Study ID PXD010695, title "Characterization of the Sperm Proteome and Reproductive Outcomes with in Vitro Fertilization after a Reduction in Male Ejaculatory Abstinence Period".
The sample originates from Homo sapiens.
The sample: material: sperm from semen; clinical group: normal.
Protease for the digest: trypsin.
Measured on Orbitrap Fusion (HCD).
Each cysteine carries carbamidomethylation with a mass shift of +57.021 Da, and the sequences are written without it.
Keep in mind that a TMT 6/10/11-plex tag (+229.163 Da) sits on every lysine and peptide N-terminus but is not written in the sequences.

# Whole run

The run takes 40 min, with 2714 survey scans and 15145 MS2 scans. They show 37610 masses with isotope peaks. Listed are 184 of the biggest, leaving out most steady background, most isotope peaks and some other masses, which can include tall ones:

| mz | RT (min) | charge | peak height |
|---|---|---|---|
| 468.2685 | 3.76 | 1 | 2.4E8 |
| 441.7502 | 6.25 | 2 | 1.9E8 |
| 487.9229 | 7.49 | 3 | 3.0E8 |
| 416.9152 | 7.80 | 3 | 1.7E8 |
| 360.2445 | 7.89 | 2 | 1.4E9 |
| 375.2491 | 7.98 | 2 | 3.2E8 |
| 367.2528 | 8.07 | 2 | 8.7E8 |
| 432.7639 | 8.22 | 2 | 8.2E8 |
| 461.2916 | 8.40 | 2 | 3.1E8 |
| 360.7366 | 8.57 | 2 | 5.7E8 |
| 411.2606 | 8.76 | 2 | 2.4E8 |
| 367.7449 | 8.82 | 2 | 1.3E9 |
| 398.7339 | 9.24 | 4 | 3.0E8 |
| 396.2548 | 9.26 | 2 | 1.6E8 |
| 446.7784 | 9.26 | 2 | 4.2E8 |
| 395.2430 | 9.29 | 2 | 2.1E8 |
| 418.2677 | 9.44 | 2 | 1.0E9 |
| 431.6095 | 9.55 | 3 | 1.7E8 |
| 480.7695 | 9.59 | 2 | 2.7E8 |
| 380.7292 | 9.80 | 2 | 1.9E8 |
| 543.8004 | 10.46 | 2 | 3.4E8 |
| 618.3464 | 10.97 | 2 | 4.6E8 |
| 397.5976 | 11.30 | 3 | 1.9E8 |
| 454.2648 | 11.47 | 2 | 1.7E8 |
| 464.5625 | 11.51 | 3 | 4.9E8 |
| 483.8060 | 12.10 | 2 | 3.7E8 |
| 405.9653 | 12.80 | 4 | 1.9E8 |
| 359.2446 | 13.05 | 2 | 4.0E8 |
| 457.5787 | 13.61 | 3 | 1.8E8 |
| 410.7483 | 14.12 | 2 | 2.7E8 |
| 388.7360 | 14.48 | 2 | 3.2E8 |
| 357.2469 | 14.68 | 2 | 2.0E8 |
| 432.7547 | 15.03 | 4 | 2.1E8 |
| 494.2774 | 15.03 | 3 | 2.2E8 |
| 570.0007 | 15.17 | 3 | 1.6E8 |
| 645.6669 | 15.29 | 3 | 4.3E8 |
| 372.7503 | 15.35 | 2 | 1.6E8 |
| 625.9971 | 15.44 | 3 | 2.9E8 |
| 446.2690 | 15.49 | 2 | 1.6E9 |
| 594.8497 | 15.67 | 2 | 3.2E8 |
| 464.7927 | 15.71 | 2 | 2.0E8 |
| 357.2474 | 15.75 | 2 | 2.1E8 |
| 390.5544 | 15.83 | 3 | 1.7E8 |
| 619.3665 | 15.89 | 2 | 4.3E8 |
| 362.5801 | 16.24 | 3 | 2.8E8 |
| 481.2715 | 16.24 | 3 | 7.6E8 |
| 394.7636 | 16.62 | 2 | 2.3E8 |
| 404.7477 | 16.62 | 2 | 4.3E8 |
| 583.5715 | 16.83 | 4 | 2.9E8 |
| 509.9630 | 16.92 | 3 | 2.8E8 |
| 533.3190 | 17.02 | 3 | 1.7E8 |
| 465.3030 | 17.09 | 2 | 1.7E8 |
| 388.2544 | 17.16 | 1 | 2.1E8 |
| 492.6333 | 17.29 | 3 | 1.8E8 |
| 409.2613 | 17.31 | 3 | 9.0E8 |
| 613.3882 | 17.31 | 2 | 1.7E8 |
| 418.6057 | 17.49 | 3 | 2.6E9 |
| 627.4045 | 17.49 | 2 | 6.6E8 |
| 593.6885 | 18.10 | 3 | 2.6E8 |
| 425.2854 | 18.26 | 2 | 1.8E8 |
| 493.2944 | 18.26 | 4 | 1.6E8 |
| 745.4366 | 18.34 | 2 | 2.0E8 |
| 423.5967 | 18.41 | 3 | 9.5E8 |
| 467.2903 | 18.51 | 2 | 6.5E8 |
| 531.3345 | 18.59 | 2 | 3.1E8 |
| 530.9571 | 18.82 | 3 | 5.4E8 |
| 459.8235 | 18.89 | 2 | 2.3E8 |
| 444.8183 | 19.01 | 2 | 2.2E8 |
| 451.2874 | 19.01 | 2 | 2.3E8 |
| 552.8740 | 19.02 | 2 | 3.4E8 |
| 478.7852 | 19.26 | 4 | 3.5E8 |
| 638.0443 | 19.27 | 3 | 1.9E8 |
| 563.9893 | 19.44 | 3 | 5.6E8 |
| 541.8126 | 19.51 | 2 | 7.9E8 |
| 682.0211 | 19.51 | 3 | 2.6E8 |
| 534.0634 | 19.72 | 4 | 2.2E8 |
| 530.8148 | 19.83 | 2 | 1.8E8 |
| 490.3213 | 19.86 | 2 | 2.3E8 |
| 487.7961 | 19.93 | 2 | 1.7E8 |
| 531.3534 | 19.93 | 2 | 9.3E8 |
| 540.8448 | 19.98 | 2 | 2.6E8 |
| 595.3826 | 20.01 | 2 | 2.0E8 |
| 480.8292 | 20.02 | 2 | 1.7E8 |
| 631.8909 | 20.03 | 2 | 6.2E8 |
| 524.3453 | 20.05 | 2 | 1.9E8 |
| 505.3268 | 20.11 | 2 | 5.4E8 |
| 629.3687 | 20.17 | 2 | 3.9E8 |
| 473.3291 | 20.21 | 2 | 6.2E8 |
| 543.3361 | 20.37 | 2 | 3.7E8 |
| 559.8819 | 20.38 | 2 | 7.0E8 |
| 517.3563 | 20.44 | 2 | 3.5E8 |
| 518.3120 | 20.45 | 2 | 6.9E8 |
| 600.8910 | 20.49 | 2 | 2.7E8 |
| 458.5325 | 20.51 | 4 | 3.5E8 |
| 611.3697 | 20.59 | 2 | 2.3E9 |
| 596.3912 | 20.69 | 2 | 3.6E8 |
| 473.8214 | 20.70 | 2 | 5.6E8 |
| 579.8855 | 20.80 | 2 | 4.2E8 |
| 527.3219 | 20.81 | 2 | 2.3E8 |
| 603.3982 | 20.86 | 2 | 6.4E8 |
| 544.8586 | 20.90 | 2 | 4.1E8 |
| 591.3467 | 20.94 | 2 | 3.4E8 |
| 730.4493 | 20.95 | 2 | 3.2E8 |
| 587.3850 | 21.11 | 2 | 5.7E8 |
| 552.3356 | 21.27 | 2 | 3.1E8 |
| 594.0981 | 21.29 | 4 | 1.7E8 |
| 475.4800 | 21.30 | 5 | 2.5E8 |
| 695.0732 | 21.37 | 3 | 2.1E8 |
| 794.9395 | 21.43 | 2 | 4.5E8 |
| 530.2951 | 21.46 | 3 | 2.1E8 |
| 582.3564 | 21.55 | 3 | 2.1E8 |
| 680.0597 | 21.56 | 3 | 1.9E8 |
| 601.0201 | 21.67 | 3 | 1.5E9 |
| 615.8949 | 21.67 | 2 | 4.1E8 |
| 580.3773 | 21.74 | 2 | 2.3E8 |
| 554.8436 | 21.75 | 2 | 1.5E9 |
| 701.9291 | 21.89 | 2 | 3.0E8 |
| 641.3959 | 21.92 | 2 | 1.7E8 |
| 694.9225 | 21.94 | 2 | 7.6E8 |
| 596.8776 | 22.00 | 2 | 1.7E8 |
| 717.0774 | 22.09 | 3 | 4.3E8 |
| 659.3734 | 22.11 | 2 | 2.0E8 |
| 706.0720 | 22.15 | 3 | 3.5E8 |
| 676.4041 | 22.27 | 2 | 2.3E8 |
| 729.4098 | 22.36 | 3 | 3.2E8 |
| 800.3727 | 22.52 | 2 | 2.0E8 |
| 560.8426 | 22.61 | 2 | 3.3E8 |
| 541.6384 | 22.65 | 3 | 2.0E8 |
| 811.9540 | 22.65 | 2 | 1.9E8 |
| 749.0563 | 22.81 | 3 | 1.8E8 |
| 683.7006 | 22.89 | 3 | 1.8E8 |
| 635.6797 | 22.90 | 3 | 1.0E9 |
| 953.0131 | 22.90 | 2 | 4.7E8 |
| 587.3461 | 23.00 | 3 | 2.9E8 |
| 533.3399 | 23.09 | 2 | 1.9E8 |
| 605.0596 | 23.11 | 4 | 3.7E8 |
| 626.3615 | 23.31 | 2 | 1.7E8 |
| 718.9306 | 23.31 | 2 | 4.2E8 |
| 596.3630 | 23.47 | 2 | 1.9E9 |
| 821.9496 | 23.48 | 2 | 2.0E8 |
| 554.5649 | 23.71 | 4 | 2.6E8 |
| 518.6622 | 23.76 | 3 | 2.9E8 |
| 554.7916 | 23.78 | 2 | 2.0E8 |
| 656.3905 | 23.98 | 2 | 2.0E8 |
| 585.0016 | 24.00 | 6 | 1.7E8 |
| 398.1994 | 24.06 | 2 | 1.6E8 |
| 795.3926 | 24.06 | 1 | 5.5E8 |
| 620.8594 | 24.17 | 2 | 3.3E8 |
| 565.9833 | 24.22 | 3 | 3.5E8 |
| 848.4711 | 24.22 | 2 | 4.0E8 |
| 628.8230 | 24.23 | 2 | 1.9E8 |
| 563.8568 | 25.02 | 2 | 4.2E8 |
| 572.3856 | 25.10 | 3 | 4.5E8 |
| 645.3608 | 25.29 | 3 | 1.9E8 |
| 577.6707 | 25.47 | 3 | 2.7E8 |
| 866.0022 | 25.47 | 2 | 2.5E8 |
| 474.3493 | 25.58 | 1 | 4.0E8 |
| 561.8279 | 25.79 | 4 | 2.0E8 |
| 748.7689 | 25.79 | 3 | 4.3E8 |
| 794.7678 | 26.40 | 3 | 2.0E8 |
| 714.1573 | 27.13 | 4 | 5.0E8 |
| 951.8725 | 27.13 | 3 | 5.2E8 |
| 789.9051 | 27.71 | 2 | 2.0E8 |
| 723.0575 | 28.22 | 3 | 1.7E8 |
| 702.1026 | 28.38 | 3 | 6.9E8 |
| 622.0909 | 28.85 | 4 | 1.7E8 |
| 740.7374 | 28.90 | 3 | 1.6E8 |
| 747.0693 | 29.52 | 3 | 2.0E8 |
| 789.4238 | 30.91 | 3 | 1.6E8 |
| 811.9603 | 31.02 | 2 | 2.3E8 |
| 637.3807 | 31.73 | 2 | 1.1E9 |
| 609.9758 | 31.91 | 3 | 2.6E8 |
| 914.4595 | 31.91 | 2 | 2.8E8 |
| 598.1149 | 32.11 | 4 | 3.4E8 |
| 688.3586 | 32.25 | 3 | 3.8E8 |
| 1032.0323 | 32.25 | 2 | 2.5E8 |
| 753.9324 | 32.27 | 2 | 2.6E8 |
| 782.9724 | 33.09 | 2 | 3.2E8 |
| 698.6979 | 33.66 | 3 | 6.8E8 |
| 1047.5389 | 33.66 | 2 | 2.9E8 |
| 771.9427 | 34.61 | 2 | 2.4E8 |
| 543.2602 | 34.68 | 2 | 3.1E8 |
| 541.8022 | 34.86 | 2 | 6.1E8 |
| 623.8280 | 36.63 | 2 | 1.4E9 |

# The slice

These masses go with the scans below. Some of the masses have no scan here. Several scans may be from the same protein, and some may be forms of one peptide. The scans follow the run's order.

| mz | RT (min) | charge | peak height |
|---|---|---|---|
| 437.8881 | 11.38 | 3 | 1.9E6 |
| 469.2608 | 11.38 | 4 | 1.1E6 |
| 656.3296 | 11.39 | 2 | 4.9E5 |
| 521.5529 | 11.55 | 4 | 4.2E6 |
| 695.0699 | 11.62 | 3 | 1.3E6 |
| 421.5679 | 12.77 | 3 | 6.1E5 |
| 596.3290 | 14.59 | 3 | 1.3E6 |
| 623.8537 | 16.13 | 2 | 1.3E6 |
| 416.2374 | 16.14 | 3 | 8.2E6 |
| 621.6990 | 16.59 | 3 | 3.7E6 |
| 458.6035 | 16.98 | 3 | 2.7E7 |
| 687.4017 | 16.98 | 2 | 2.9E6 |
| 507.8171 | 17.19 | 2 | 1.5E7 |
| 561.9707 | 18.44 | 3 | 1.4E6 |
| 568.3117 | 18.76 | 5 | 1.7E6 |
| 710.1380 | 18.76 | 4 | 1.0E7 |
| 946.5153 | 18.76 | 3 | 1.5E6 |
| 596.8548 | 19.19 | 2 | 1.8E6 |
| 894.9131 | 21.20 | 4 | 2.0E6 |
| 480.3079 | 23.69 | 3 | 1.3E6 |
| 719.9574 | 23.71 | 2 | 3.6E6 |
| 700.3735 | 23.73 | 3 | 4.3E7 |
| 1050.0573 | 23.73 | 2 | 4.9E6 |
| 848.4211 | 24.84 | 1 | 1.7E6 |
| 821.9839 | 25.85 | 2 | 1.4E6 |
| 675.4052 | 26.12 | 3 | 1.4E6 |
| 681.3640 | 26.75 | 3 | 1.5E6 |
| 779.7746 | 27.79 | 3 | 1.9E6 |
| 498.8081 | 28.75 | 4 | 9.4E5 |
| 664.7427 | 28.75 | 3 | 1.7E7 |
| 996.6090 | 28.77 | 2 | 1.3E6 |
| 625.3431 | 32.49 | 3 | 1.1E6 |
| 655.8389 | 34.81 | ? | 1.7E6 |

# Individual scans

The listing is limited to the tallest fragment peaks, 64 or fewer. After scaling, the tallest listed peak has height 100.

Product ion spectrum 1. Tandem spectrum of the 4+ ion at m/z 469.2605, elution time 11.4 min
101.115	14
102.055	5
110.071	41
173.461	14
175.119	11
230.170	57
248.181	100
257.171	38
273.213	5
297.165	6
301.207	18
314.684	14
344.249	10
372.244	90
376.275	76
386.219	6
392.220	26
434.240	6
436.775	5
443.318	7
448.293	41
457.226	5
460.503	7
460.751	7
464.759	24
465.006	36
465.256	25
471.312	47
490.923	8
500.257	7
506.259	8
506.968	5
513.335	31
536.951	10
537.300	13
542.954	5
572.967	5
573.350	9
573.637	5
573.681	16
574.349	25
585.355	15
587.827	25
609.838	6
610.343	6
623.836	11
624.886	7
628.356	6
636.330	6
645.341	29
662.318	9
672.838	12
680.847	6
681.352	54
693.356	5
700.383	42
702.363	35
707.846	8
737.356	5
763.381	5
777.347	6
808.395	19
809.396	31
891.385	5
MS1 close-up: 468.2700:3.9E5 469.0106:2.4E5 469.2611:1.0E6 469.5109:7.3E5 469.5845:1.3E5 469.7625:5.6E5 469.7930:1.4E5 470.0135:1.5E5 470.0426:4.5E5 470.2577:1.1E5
Best hit: no peptide assigned

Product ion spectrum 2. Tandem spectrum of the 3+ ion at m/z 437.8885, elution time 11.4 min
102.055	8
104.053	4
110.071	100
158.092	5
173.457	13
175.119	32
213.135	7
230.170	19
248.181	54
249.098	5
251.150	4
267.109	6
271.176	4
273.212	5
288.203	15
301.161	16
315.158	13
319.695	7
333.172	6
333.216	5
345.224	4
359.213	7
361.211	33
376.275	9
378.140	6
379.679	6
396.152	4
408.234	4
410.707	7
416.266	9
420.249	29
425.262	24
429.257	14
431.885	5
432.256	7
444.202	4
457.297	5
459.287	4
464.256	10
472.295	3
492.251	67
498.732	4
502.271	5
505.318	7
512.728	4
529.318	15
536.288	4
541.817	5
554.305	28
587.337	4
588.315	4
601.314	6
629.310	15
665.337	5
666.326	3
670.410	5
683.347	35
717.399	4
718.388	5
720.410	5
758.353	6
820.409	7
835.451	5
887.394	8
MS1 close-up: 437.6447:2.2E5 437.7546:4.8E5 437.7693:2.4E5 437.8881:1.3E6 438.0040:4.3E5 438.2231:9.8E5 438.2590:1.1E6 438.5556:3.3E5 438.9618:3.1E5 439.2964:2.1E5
Best hit: MMHEEHLR (99%)
Assignments: 175.119 (y1), 288.203 (y2), 425.262 (y3), 213.135 (y3 2+), 554.305 (y4), 683.347 (y5), 820.409 (y6), 410.707 (y6 2+), 361.211 (b1), 492.251 (b2), 629.310 (b3), 315.158 (b3 2+), 758.353 (b4), 379.679 (b4 2+), 887.394 (b5), 444.202 (b5 2+), 512.728 (b6 2+), 158.092 (y1-NH3), 271.176 (y2-NH3), 408.234 (y3-NH3), 665.337 (y5-H2O), 666.326 (y5-NH3), 333.172 (y5-H2O 2+), 333.216 (a1), 464.256 (a2), 601.314 (a3), 431.885 (precursor-H2O 3+), 249.098 (internal HE-H2O), 251.150 (internal HL), 267.109 (internal HE), 378.140 (internal HEE-H2O), 396.152 (internal HEE), 102.055 (imm E), 104.053 (imm M), 110.071 (imm H), 230.170 (tag ion)

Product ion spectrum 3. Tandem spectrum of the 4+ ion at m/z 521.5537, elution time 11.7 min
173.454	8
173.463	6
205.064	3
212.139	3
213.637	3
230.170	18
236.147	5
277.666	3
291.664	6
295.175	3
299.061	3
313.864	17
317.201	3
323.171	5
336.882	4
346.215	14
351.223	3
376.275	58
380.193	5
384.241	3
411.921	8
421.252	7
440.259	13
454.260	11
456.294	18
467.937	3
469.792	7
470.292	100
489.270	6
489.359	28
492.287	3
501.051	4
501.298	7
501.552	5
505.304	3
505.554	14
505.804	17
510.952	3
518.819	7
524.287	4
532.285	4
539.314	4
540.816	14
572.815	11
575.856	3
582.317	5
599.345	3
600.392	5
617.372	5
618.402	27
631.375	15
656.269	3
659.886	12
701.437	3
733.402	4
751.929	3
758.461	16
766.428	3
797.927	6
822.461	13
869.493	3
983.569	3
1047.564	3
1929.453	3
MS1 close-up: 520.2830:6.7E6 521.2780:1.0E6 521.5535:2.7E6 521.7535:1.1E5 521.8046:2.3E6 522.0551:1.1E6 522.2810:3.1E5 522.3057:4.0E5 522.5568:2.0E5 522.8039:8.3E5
Best hit: SHQKPPQGM(+15.99)EIK (99%)
Assignments: 376.275 (y1), 489.359 (y2), 618.402 (y3), 822.461 (y5), 1047.564 (y7), 524.287 (y7 2+), 572.815 (y8 2+), 501.298 (y9 3+), 317.201 (b1), 454.260 (b2), 582.317 (b3), 291.664 (b3 2+), 470.292 (b4 2+), 313.864 (b4 3+), 518.819 (b5 2+), 346.215 (b5 3+), 631.375 (b7 2+), 421.252 (b7 3+), 659.886 (b8 2+), 440.259 (b8 3+), 733.402 (b9 2+), 489.270 (b9 3+), 797.927 (b10 2+), 532.285 (b10 3+), 600.392 (y3-H2O), 701.437 (y4-CH4SO), 758.461 (y5-CH4SO), 983.569 (y7-CH4SO), 492.287 (y7-CH4SO 2+), 540.816 (y8-CH4SO 2+), 505.554 (precursor-CH4SO 4+), 205.064 (internal GM(+15.99)), 323.171 (internal PPQ), 380.193 (internal PPQG), 656.269 (internal PPQGM(+15.99)E), 230.170 (tag ion), 505.804 (precursor-CH4SO 4+ isotope)

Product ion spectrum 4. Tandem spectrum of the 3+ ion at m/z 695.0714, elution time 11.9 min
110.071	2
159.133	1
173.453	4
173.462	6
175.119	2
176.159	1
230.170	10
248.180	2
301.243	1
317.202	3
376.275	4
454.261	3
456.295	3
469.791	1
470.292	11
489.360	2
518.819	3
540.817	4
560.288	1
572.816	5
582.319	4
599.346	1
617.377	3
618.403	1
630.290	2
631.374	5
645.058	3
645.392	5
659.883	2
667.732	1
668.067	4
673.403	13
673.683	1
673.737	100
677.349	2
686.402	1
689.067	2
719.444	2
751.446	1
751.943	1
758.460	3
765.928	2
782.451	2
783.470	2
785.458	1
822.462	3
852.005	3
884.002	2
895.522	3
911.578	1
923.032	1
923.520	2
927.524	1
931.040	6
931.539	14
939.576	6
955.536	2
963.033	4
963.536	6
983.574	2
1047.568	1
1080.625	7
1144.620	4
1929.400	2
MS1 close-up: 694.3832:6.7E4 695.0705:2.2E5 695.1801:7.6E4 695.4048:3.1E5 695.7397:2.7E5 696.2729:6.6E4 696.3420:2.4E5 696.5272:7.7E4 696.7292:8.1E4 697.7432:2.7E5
Same neutral mass as scan 3, at another charge and at about the same time. Recurring here: scan 3's b7 2+, b8 2+, y1, y2, y3, y5, y7 and y8 2+.
Best hit: SHQKPPQGM(+15.99)EIK (99%)
Assignments: 376.275 (y1), 489.360 (y2), 618.403 (y3), 822.462 (y5), 1047.568 (y7), 1144.620 (y8), 572.816 (y8 2+), 751.446 (y9 2+), 884.002 (y11 2+), 317.202 (b1), 454.261 (b2), 582.319 (b3), 939.576 (b4), 470.292 (b4 2+), 518.819 (b5 2+), 631.374 (b7 2+), 659.883 (b8 2+), 758.460 (y5-CH4SO), 983.574 (y7-CH4SO), 1080.625 (y8-CH4SO), 540.817 (y8-CH4SO 2+), 719.444 (y9-CH4SO 2+), 852.005 (y11-CH4SO 2+), 911.578 (a4), 673.737 (precursor-CH4SO 3+), 689.067 (precursor-H2O 3+), 110.071 (imm H), 230.170 (tag ion), 751.943 (y9 2+ isotope)

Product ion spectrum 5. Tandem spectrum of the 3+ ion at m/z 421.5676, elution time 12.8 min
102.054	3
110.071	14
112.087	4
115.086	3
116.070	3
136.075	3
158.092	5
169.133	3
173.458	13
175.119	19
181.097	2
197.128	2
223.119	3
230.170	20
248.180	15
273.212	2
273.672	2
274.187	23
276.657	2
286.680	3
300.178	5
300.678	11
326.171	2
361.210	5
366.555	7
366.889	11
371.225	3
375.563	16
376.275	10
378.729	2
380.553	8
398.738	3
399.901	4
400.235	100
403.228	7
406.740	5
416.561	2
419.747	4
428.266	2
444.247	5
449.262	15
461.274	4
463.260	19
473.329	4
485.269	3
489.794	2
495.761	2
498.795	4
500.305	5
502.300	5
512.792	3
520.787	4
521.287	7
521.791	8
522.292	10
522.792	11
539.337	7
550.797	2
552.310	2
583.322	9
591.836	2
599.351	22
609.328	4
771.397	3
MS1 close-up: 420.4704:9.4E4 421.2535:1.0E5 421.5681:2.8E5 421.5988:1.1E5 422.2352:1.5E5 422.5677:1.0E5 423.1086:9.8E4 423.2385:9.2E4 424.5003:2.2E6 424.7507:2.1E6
Best hit: MM(+15.99)RPVEVR (90%); alternatively M(+15.99)MRPVEVR (10%)
The doubt is over which residue is modified.
Assignments (first sequence): 175.119 (y1), 274.187 (y2), 403.228 (y3), 502.300 (y4), 599.351 (y5), 300.178 (y5 2+), 361.210 (b1), 158.092 (y1-NH3), 485.269 (y4-NH3), 444.247 (b2-CH4SO), 400.235 (precursor-CH4SO 3+), 102.054 (imm E), 112.087 (imm R-NH3), 230.170 (tag ion)

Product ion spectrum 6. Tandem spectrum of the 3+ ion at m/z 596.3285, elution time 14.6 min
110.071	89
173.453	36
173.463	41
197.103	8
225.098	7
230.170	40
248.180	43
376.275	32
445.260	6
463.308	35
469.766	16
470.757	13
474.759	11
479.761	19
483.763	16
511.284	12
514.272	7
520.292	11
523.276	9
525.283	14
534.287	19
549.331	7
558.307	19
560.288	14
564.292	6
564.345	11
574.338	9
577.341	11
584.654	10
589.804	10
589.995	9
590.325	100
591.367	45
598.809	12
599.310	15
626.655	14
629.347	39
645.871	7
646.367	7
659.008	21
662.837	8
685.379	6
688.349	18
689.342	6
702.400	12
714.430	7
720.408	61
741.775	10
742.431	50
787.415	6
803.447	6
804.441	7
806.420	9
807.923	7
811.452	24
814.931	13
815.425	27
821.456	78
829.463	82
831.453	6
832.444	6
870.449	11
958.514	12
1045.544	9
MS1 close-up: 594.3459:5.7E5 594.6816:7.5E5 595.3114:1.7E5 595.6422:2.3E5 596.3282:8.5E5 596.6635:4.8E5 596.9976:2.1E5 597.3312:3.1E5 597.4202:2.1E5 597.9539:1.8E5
Best hit: AQEALSHTEQSK (99%)
Assignments: 376.275 (y1), 463.308 (y2), 591.367 (y3), 720.408 (y4), 821.456 (y5), 958.514 (y6), 479.761 (y6 2+), 1045.544 (y7), 523.276 (y7 2+), 558.307 (b3), 629.347 (b4), 742.431 (b5), 829.463 (b6), 483.763 (b7 2+), 534.287 (b8 2+), 598.809 (b9 2+), 662.837 (b10 2+), 574.338 (y3-NH3), 702.400 (y4-H2O), 803.447 (y5-H2O), 470.757 (y6-H2O 2+), 514.272 (y7-H2O 2+), 811.452 (b6-H2O), 474.759 (b7-H2O 2+), 525.283 (b8-H2O 2+), 589.804 (b9-H2O 2+), 714.430 (a5), 590.325 (precursor-H2O 3+), 197.103 (internal SH-CO), 225.098 (internal SH), 110.071 (imm H), 230.170 (tag ion), 599.310 (b9 2+ isotope)

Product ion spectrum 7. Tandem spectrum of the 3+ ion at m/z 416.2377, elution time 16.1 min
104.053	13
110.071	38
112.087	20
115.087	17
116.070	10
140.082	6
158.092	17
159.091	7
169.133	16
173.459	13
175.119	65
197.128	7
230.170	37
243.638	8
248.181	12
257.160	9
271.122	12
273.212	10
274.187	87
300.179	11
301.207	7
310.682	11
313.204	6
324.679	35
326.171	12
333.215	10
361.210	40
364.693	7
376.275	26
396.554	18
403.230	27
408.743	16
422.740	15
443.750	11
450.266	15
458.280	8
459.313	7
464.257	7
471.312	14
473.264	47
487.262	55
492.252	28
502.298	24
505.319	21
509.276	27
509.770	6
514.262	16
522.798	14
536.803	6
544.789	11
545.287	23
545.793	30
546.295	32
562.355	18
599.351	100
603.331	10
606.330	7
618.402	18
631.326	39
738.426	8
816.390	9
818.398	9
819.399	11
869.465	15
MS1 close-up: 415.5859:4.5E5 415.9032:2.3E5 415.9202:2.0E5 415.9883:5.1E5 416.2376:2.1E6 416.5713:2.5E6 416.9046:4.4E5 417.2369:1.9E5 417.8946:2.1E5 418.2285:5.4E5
Relative to scan 5, this peptide measures about 15.99 Da lighter. Recurring here: scan 5's b1, y1, y2, y3, y4, y5 and y5 2+.
Best hit: MMRPVEVR (99%)
Assignments: 175.119 (y1), 274.187 (y2), 403.230 (y3), 502.298 (y4), 599.351 (y5), 300.179 (y5 2+), 443.750 (y7 2+), 361.210 (b1), 492.252 (b2), 324.679 (b3 2+), 422.740 (b5 2+), 487.262 (b6 2+), 158.092 (y1-NH3), 257.160 (y2-NH3), 738.426 (y6-NH3), 869.465 (y7-NH3), 631.326 (b3-NH3), 364.693 (b4-NH3 2+), 333.215 (a1), 464.257 (a2), 169.133 (internal PV-CO), 197.128 (internal PV), 326.171 (internal PVE), 104.053 (imm M), 112.087 (imm R-NH3), 230.170 (tag ion)

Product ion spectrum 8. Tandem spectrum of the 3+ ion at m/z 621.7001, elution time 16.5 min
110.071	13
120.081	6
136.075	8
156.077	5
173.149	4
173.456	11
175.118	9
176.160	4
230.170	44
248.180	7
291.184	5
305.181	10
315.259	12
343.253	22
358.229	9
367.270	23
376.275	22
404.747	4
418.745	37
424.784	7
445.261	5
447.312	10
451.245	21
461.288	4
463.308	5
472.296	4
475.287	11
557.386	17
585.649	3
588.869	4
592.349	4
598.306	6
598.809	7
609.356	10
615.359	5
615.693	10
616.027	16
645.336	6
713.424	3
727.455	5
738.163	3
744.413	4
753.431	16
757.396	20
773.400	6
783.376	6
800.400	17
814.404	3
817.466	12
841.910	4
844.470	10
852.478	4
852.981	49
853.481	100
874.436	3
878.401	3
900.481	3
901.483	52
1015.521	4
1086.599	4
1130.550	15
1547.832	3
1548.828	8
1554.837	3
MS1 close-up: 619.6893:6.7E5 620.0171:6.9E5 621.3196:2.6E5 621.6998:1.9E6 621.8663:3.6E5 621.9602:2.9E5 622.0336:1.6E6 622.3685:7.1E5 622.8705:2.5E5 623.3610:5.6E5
Best hit: QSAEQLEDKK (99%)
Assignments: 376.275 (y1), 367.270 (y2 2+), 424.784 (y3 2+), 753.431 (y9 2+), 358.229 (b1), 445.261 (b2), 645.336 (b4), 773.400 (b5), 1015.521 (b7), 1130.550 (b8), 744.413 (b9 2+), 615.693 (precursor-H2O 3+), 616.027 (precursor-NH3 3+), 230.170 (tag ion)

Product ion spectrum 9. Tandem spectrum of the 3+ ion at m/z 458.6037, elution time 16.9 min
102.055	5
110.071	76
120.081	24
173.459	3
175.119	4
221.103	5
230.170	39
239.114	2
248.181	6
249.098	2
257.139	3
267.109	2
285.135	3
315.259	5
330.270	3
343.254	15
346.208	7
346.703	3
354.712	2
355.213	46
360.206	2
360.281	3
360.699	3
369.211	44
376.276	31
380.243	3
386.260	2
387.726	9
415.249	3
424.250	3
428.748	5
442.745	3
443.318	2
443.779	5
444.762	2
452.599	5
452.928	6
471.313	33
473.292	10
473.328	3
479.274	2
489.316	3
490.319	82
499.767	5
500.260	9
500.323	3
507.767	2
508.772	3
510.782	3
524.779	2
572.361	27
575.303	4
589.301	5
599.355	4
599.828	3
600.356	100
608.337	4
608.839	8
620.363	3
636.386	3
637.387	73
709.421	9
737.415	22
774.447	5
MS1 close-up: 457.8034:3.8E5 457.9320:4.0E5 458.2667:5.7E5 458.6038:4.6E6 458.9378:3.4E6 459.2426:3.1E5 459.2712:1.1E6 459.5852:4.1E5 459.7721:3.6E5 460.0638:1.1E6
Best hit: IQEHFNK (99%)
Assignments: 376.276 (y1), 490.319 (y2), 637.387 (y3), 774.447 (y4), 387.726 (y4 2+), 343.254 (b1), 471.313 (b2), 600.356 (b3), 737.415 (b4), 369.211 (b4 2+), 442.745 (b5 2+), 499.767 (b6 2+), 473.292 (y2-NH3), 620.363 (y3-NH3), 507.767 (y6-NH3 2+), 360.206 (b4-H2O 2+), 360.699 (b4-NH3 2+), 315.259 (a1), 443.318 (a2), 572.361 (a3), 709.421 (a4), 452.599 (precursor-H2O 3+), 452.928 (precursor-NH3 3+), 239.114 (internal EH-CO), 249.098 (internal EH-H2O), 257.139 (internal HF-CO), 267.109 (internal EH), 285.135 (internal HF), 102.055 (imm E), 110.071 (imm H), 120.081 (imm F), 230.170 (tag ion)

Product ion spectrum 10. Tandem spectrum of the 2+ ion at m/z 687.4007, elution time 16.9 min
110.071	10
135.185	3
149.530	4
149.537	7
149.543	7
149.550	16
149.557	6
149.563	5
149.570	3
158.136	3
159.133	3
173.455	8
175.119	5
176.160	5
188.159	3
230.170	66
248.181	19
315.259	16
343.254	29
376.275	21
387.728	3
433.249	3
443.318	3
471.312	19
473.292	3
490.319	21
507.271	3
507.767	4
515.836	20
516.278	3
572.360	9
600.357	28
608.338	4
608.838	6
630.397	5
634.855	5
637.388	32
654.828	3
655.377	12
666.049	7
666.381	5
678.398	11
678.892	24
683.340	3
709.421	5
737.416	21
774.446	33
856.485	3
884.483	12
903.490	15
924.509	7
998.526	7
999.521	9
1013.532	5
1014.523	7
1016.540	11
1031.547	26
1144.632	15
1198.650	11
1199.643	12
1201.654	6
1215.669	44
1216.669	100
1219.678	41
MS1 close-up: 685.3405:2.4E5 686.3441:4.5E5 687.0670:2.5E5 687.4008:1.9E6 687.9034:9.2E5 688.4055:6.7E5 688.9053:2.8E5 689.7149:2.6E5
Same neutral mass as scan 9, at another charge and at about the same time. Shared peaks include that scan's b2, b3, b4, y1, y2, y3, y4 and y4 2+.
Best hit: IQEHFNK (99%)
Assignments: 376.275 (y1), 490.319 (y2), 637.388 (y3), 774.446 (y4), 387.728 (y4 2+), 903.490 (y5), 1031.547 (y6), 516.278 (y6 2+), 343.254 (b1), 471.312 (b2), 600.357 (b3), 737.416 (b4), 884.483 (b5), 998.526 (b6), 473.292 (y2-NH3), 1013.532 (y6-H2O), 1014.523 (y6-NH3), 507.271 (y6-H2O 2+), 507.767 (y6-NH3 2+), 315.259 (a1), 443.318 (a2), 572.360 (a3), 709.421 (a4), 856.485 (a5), 678.398 (precursor-H2O 2+), 678.892 (precursor-NH3 2+), 110.071 (imm H), 230.170 (tag ion)

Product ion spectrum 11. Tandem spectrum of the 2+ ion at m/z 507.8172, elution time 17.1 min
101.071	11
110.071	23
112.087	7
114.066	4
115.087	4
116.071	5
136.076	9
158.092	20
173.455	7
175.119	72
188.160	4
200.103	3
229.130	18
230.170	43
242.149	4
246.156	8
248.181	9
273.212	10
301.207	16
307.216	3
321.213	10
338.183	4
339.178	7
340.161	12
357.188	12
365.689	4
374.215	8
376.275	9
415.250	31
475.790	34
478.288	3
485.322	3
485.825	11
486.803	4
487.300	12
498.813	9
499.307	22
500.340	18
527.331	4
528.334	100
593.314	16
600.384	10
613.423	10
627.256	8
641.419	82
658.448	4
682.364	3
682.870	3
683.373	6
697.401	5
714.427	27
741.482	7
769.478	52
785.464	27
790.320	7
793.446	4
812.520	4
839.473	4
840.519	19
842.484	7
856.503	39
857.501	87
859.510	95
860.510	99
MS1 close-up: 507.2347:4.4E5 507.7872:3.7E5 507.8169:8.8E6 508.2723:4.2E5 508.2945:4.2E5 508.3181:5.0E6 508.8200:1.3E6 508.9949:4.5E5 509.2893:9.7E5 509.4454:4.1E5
Best hit: ANLIQAR (99%)
Assignments: 175.119 (y1), 246.156 (y2), 374.215 (y3), 487.300 (y4), 600.384 (y5), 714.427 (y6), 301.207 (b1), 415.250 (b2), 528.334 (b3), 641.419 (b4), 769.478 (b5), 840.519 (b6), 158.092 (y1-NH3), 229.130 (y2-NH3), 357.188 (y3-NH3), 697.401 (y6-NH3), 273.212 (a1), 500.340 (a3), 613.423 (a4), 741.482 (a5), 812.520 (a6), 498.813 (precursor-H2O 2+), 499.307 (precursor-NH3 2+), 200.103 (internal QA), 242.149 (internal IQ), 101.071 (imm Q), 112.087 (imm R-NH3), 230.170 (tag ion)

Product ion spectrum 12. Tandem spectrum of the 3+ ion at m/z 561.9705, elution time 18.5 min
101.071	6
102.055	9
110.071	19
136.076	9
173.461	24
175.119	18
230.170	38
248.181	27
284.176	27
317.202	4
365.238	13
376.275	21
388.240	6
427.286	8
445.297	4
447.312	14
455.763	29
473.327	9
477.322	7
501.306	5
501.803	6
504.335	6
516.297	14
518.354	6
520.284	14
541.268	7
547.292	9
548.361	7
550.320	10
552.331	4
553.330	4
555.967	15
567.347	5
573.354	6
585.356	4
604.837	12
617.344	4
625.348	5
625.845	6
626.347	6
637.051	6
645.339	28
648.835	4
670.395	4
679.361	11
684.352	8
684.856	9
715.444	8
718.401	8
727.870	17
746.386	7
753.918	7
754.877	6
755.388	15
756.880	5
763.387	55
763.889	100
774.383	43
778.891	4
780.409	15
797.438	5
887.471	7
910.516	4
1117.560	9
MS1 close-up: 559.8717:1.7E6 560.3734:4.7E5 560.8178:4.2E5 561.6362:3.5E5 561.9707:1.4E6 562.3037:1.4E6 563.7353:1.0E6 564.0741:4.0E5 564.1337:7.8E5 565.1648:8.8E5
Best hit: not identified

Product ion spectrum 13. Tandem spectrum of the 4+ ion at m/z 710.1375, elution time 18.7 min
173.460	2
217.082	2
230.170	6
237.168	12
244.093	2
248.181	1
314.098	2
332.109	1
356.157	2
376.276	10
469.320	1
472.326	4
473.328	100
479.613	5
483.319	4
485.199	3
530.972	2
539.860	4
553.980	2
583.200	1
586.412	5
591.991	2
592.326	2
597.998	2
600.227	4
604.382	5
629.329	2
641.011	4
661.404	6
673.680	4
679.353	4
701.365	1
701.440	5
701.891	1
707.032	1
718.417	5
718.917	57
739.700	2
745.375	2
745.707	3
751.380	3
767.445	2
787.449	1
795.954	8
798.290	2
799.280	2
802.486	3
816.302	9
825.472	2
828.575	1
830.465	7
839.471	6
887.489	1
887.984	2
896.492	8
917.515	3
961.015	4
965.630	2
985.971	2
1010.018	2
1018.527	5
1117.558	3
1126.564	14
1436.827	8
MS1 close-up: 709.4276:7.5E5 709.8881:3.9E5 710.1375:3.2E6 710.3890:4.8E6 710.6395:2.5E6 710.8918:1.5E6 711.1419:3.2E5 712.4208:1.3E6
Best hit: IKQHLENDPGSNEDTDIPK (99%)
Assignments: 376.276 (y1), 473.328 (y2), 237.168 (y2 2+), 586.412 (y3), 701.440 (y4), 802.486 (y5), 917.515 (y6), 828.575 (b3), 965.630 (b4), 483.319 (b4 2+), 539.860 (b5 2+), 604.382 (b6 2+), 661.404 (b7 2+), 1436.827 (b8), 718.917 (b8 2+), 479.613 (b8 3+), 767.445 (b9 2+), 795.954 (b10 2+), 530.972 (b10 3+), 839.471 (b11 2+), 896.492 (b12 2+), 597.998 (b12 3+), 961.015 (b13 2+), 641.011 (b13 3+), 1018.527 (b14 2+), 679.353 (b14 3+), 1126.564 (b16 2+), 751.380 (b16 3+), 787.449 (b10-NH3 2+), 830.465 (b11-H2O 2+), 887.489 (b12-H2O 2+), 887.984 (b12-NH3 2+), 1010.018 (b14-NH3 2+), 1117.558 (b16-H2O 2+), 217.082 (internal DT), 244.093 (internal EN), 314.098 (internal DTD-H2O), 332.109 (internal DTD), 356.157 (internal PGSN), 485.199 (internal PGSNE), 600.227 (internal PGSNED), 230.170 (tag ion)

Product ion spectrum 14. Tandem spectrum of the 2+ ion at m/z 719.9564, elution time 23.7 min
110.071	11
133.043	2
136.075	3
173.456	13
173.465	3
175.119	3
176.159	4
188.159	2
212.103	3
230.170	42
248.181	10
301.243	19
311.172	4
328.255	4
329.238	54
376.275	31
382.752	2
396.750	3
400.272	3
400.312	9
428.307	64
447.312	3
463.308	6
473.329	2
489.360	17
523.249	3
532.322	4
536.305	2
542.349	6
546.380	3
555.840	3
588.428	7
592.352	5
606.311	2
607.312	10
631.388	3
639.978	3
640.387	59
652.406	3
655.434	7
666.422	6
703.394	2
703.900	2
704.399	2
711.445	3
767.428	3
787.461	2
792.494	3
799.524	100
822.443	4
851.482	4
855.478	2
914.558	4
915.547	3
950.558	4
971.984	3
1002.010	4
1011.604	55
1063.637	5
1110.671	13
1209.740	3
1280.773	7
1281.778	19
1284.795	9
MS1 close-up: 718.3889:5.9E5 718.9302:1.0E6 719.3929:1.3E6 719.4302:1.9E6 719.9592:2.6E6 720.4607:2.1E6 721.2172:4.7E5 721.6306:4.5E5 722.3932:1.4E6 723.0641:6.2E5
Best hit: VVPDPNVIK (99%)
Assignments: 376.275 (y1), 489.360 (y2), 588.428 (y3), 799.524 (y5), 914.558 (y6), 1011.604 (y7), 1110.671 (y8), 555.840 (y8 2+), 329.238 (b1), 428.307 (b2), 640.387 (b4), 851.482 (b6), 950.558 (b7), 1063.637 (b8), 301.243 (a1), 400.312 (a2), 711.445 (precursor-NH3 2+), 212.103 (internal PN), 311.172 (internal PNV), 523.249 (internal PDPNV), 230.170 (tag ion)

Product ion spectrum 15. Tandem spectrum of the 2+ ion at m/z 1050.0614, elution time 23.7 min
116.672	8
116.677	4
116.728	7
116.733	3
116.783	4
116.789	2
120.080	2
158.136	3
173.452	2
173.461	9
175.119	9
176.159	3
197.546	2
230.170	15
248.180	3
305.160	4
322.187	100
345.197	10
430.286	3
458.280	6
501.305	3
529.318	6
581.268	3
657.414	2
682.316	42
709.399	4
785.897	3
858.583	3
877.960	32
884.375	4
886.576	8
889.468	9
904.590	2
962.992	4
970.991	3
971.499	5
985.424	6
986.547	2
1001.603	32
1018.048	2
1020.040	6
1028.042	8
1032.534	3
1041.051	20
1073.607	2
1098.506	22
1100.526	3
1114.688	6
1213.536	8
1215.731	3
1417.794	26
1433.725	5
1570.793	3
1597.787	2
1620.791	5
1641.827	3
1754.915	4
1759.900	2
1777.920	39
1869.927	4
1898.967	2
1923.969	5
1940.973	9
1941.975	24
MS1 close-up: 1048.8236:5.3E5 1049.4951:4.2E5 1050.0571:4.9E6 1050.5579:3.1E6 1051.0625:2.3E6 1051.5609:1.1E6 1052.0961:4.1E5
Best hit: DLAKDITSDTSGDFR (99%)
Assignments: 175.119 (y1), 322.187 (y2), 581.268 (y5), 682.316 (y6), 884.375 (y8), 985.424 (y9), 1098.506 (y10), 1213.536 (y11), 1570.793 (y12), 785.897 (y12 2+), 1641.827 (y13), 1754.915 (y14), 877.960 (y14 2+), 345.197 (b1), 458.280 (b2), 529.318 (b3), 886.576 (b4), 1001.603 (b5), 1114.688 (b6), 1215.731 (b7), 1417.794 (b9), 709.399 (b9 2+), 1777.920 (b13), 889.468 (b13 2+), 962.992 (b14 2+), 305.160 (y2-NH3), 1759.900 (b13-H2O), 430.286 (a2), 858.583 (a4), 1041.051 (precursor-H2O 2+), 657.414 (internal LAKD), 120.080 (imm F), 230.170 (tag ion)

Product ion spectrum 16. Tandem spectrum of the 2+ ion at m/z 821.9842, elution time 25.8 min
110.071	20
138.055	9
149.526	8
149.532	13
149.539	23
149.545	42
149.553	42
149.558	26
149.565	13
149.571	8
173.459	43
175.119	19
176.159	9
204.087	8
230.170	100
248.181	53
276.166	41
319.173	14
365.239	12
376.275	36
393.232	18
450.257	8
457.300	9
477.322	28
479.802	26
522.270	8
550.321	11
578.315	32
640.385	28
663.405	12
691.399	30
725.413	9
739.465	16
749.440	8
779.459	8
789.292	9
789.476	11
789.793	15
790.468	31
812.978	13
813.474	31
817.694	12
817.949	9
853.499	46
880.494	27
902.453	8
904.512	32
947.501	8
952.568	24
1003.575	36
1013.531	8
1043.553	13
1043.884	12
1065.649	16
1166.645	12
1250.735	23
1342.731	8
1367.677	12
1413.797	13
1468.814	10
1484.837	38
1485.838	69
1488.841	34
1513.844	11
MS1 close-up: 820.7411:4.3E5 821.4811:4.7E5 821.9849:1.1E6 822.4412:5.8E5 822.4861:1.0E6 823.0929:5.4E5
Best hit: YGQLVNVYTK (99%)
Assignments: 376.275 (y1), 477.322 (y2), 640.385 (y3), 739.465 (y4), 853.499 (y5), 952.568 (y6), 1065.649 (y7), 1250.735 (y9), 393.232 (b1), 450.257 (b2), 578.315 (b3), 691.399 (b4), 790.468 (b5), 904.512 (b6), 1003.575 (b7), 1166.645 (b8), 365.239 (a1), 550.321 (a3), 663.405 (a4), 812.978 (precursor-H2O 2+), 813.474 (precursor-NH3 2+), 230.170 (tag ion)

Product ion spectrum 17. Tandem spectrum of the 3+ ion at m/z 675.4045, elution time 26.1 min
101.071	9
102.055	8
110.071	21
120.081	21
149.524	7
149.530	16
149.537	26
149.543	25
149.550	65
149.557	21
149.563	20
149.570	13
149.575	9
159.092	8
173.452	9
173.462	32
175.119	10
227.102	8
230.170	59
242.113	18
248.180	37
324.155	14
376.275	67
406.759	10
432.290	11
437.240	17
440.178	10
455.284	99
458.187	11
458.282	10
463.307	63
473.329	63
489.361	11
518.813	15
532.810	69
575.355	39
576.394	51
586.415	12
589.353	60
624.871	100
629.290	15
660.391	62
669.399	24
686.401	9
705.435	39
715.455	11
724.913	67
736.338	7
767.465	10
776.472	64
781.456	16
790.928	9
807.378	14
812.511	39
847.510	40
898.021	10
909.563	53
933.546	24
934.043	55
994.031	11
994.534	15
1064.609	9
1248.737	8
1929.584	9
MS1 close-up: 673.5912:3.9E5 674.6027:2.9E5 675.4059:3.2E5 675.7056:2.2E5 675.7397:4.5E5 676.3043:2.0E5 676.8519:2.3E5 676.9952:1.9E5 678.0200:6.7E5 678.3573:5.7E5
Best hit: KTASW(+31.99)LAAELSK (85%); alternatively anything else (15%)
Assignments: 376.275 (y1), 463.307 (y2), 576.394 (y3), 705.435 (y4), 776.472 (y5), 847.510 (y6), 1064.609 (b5), 532.810 (b5 2+), 589.353 (b6 2+), 1248.737 (b7), 624.871 (b7 2+), 660.391 (b8 2+), 724.913 (b9 2+), 781.456 (b10 2+), 669.399 (precursor-H2O 3+), 102.055 (imm E), 159.092 (imm W), 230.170 (tag ion)

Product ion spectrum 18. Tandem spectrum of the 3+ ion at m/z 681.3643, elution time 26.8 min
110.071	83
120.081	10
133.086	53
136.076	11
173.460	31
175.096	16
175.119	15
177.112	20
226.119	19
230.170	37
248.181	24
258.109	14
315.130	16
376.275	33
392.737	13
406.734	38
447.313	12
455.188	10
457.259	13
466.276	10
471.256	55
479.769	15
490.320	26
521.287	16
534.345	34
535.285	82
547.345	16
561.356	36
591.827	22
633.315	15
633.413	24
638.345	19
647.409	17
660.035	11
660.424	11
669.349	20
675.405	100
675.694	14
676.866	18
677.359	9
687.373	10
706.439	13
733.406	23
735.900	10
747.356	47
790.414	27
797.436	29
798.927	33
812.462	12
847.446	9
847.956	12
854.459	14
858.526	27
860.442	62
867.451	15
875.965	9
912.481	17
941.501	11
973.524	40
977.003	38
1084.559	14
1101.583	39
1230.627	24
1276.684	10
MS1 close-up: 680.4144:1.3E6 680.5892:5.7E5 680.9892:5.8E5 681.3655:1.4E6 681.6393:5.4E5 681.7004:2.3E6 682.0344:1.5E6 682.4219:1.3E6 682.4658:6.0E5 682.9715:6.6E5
Best hit: LFGQHEQLLNNLCAR (99%)
Assignments: 175.119 (y1), 633.315 (y5), 747.356 (y6), 860.442 (y7), 973.524 (y8), 1101.583 (y9), 1230.627 (y10), 490.320 (b2), 547.345 (b3), 675.405 (b4), 812.462 (b5), 406.734 (b5 2+), 941.501 (b6), 471.256 (b6 2+), 535.285 (b7 2+), 591.827 (b8 2+), 1084.559 (y9-NH3), 647.409 (a4), 675.694 (precursor-NH3 3+), 258.109 (internal EQ), 110.071 (imm H), 120.081 (imm F), 230.170 (tag ion)

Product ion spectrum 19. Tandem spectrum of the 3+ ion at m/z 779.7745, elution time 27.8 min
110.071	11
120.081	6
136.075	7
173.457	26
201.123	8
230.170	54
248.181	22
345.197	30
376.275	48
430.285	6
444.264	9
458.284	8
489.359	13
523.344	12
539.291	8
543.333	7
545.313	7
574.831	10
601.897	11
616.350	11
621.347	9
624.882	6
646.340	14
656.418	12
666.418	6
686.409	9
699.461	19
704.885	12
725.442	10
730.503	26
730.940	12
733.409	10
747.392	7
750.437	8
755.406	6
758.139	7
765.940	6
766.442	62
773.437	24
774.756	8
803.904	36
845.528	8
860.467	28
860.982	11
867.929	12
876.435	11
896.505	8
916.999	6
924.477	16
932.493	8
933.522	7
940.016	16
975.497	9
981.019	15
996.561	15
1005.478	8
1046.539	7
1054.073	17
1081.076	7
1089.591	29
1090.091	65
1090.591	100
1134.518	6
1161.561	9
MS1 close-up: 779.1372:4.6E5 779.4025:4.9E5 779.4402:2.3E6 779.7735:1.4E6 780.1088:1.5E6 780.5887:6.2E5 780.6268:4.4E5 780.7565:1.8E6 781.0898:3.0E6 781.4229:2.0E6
Best hit: DISAMEEEKDQLIK at M+1 (99%)
Assignments: 376.275 (y1), 489.359 (y2), 730.503 (y4), 845.528 (y5), 601.897 (y6 2+), 666.418 (y7 2+), 730.940 (y8 2+), 860.982 (y10 2+), 896.505 (y11 2+), 940.016 (y12 2+), 996.561 (y13 2+), 345.197 (b1), 458.284 (b2), 545.313 (b3), 616.350 (b4), 747.392 (b5), 876.435 (b6), 1005.478 (b7), 1134.518 (b8), 803.904 (b10 2+), 867.929 (b11 2+), 924.477 (b12 2+), 981.019 (b13 2+), 430.285 (a2), 773.437 (precursor-H2O 3+), 230.170 (tag ion)

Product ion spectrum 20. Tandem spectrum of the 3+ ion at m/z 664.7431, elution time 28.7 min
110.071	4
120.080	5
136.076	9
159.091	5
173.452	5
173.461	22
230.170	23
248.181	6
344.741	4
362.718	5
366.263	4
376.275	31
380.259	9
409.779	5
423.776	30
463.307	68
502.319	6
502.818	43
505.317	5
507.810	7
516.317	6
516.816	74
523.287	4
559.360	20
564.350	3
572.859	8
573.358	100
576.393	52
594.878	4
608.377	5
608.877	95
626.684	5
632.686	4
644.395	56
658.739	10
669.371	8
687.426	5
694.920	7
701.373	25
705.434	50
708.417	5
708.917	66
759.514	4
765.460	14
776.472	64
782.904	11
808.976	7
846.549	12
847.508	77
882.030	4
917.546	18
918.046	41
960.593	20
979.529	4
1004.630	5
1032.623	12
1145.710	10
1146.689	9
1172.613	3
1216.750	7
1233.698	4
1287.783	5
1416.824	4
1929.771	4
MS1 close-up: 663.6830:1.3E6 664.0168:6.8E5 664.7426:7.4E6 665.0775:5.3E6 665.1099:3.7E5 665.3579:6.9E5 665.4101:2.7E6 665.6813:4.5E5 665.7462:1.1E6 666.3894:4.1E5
Relative to scan 17, this peptide measures about 31.98 Da lighter. Recurring here: scan 17's y1, y2, y3, y4, y5 and y6. Shifted by that mass, divided by the ion's charge: that scan's b5 to 1032.623, b5 2+ to 516.816, b6 2+ to 573.358, b7 to 1216.750, b7 2+ to 608.877.
Best hit: KTASWLAAELSK (99%)
Assignments: 376.275 (y1), 463.307 (y2), 576.393 (y3), 705.434 (y4), 776.472 (y5), 847.508 (y6), 960.593 (y7), 1233.698 (y9), 344.741 (b2 2+), 759.514 (b3), 380.259 (b3 2+), 846.549 (b4), 423.776 (b4 2+), 1032.623 (b5), 516.816 (b5 2+), 1145.710 (b6), 573.358 (b6 2+), 1216.750 (b7), 608.877 (b7 2+), 1287.783 (b8), 644.395 (b8 2+), 1416.824 (b9), 708.917 (b9 2+), 765.460 (b10 2+), 808.976 (b11 2+), 559.360 (y3-NH3), 687.426 (y4-H2O), 507.810 (b5-H2O 2+), 564.350 (b6-H2O 2+), 1004.630 (a5), 658.739 (precursor-H2O 3+), 159.091 (imm W), 230.170 (tag ion)

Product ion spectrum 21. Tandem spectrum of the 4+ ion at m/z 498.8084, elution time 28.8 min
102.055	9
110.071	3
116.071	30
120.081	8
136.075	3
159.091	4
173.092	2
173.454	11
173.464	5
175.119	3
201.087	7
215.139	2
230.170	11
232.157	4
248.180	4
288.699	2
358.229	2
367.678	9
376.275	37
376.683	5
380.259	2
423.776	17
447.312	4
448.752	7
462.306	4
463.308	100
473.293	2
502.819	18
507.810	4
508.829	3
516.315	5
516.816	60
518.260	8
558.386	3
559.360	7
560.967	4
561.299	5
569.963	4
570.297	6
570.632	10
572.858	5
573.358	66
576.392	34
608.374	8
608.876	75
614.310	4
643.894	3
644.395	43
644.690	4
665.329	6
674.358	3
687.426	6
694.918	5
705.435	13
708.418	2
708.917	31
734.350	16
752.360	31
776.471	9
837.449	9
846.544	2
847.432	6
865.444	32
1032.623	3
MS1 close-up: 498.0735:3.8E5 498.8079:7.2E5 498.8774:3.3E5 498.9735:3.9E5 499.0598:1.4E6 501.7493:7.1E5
Same neutral mass as scan 20, in a different charge state and at about the same time. Recurring here: that scan's b7 2+, b8 2+, b9 2+, y1, y2, y3, y4 and y5.
Best hit: KTASWLAAELSK (99%)
Assignments: 376.275 (y1), 463.308 (y2), 232.157 (y2 2+), 576.392 (y3), 288.699 (y3 2+), 705.435 (y4), 776.471 (y5), 380.259 (b3 2+), 846.544 (b4), 423.776 (b4 2+), 1032.623 (b5), 516.816 (b5 2+), 573.358 (b6 2+), 608.876 (b7 2+), 644.395 (b8 2+), 708.917 (b9 2+), 558.386 (y3-H2O), 559.360 (y3-NH3), 687.426 (y4-H2O), 507.810 (b5-H2O 2+), 173.092 (internal TA), 201.087 (internal AE), 102.055 (imm E), 159.091 (imm W), 230.170 (tag ion)

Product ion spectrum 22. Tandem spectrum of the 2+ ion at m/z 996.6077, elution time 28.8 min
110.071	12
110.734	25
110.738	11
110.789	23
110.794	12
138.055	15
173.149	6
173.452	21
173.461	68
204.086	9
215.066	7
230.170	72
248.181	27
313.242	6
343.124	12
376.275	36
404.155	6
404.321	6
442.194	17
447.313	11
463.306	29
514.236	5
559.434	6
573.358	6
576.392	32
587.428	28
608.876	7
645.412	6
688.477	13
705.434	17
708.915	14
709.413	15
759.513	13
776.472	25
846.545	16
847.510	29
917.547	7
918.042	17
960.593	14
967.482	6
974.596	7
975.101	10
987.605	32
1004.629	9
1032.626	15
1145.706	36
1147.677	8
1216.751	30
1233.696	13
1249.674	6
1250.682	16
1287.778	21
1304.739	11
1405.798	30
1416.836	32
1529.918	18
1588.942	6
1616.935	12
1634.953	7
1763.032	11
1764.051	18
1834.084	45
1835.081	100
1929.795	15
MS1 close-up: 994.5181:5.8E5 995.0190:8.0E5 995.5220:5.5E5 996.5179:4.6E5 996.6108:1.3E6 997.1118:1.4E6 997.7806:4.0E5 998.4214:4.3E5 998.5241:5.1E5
Same neutral mass as scan 21, in a different charge state and at about the same time. Recurring here: that scan's b6 2+, b7 2+, b9 2+, y1, y2, y3, y4 and y5.
Best hit: KTASWLAAELSK (99%)
Assignments: 376.275 (y1), 463.306 (y2), 576.392 (y3), 705.434 (y4), 776.472 (y5), 847.510 (y6), 960.593 (y7), 1233.696 (y9), 1304.739 (y10), 1405.798 (y11), 587.428 (b1), 688.477 (b2), 759.513 (b3), 846.545 (b4), 1032.626 (b5), 1145.706 (b6), 573.358 (b6 2+), 1216.751 (b7), 608.876 (b7 2+), 1287.778 (b8), 1416.836 (b9), 708.915 (b9 2+), 1529.918 (b10), 1616.935 (b11), 559.434 (a1), 1004.629 (a5), 1588.942 (a11), 987.605 (precursor-H2O 2+), 230.170 (tag ion), 709.413 (b9 2+ isotope)

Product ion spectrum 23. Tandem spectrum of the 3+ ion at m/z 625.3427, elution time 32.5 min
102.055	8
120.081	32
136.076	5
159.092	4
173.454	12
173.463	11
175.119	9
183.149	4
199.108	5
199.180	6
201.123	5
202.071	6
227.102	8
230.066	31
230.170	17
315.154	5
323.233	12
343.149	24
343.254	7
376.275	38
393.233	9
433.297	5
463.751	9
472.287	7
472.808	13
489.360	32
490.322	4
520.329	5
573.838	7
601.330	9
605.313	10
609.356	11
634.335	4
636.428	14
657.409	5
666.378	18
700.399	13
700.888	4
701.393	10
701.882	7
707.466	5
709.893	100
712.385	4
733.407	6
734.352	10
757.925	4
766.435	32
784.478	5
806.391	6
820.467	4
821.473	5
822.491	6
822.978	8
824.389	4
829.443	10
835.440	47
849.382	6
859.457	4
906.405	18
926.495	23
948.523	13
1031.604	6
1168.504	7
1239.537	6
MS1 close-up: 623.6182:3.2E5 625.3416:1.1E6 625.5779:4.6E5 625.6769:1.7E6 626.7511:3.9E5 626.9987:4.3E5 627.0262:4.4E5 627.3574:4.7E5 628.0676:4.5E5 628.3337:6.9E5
Best hit: IFTEDLPEVESLPR (99%)
Assignments: 175.119 (y1), 472.287 (y4), 601.330 (y5), 700.399 (y6), 829.443 (y7), 926.495 (y8), 463.751 (y8 2+), 343.254 (b1), 490.322 (b2), 835.440 (b5), 948.523 (b6), 102.055 (imm E), 120.081 (imm F), 230.170 (tag ion)

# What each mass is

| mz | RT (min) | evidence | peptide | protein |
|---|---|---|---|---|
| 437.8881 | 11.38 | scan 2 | MMHEEHLR | DRC7 |
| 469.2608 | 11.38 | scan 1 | not assigned | - |
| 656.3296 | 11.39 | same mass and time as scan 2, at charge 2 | MMHEEHLR | DRC7 |
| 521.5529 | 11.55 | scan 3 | SHQKPPQGM(+15.99)EIK | PGM3 |
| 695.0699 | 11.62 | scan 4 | SHQKPPQGM(+15.99)EIK | PGM3 |
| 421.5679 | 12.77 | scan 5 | MM(+15.99)RPVEVR (site uncertain) | DRC7 |
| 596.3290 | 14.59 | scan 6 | AQEALSHTEQSK | HIP1R |
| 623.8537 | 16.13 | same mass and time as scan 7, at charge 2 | MMRPVEVR | DRC7 |
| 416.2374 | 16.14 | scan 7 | MMRPVEVR | DRC7 |
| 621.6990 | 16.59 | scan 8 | QSAEQLEDKK | PGM3 |
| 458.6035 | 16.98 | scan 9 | IQEHFNK | DDX19B (or a close relative) |
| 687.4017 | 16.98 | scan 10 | IQEHFNK | DDX19B (or a close relative) |
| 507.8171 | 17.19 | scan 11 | ANLIQAR | DRC7 |
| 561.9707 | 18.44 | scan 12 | not assigned | - |
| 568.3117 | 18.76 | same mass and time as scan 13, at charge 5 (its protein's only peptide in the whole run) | IKQHLENDPGSNEDTDIPK | TXNL1 (rests on one peptide) |
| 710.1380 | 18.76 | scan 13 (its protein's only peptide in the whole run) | IKQHLENDPGSNEDTDIPK | TXNL1 (rests on one peptide) |
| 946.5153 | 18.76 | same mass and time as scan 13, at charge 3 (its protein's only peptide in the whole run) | IKQHLENDPGSNEDTDIPK | TXNL1 (rests on one peptide) |
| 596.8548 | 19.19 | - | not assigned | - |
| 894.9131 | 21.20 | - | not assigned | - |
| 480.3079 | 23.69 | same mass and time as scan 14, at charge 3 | VVPDPNVIK | DDX19B (or a close relative) |
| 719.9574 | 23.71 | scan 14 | VVPDPNVIK | DDX19B (or a close relative) |
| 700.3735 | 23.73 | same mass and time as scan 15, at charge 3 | DLAKDITSDTSGDFR | ANXA1 |
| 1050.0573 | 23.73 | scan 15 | DLAKDITSDTSGDFR | ANXA1 |
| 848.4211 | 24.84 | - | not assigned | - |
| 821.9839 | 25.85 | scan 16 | YGQLVNVYTK | HIP1R |
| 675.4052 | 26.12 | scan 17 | KTASW(+31.99)LAAELSK | DDX19B (or a close relative) |
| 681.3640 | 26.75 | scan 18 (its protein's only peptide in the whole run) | LFGQHEQLLNNLCAR | CFAP61 (rests on one peptide) |
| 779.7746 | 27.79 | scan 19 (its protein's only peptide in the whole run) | DISAMEEEKDQLIK at M+1 | IFT81 (rests on one peptide) |
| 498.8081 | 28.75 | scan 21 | KTASWLAAELSK | DDX19B (or a close relative) |
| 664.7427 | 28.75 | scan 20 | KTASWLAAELSK | DDX19B (or a close relative) |
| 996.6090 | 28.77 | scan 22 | KTASWLAAELSK | DDX19B (or a close relative) |
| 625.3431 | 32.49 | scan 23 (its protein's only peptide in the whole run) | IFTEDLPEVESLPR | VPS39 (rests on one peptide) |
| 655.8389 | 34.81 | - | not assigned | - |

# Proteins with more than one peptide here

- Scans 2, 5, 7 and 11: 3 peptides of Dynein regulatory complex subunit 7 (DRC7, Q8IY82). These scans cover residues 31-38, 735-742 and 788-794 of its 874 residues.
- Scans 3, 4 and 8: 2 peptides of Phosphoacetylglucosamine mutase (PGM3, O95394). These scans cover residues 256-267 and 389-398 of its 542 residues.
- Scans 6 and 16: 2 peptides of Huntingtin-interacting protein 1-related protein (HIP1R, O75146). These scans cover residues 126-135 and 531-542 of its 1068 residues.
- Scans 9, 10, 14, 17, 20, 21 and 22: 3 peptides of ATP-dependent RNA helicase DDX19B (DDX19B, Q9UMR2). These scans cover residues 288-296, 344-355 and 455-461 of its 479 residues. Each could also come from a close relative.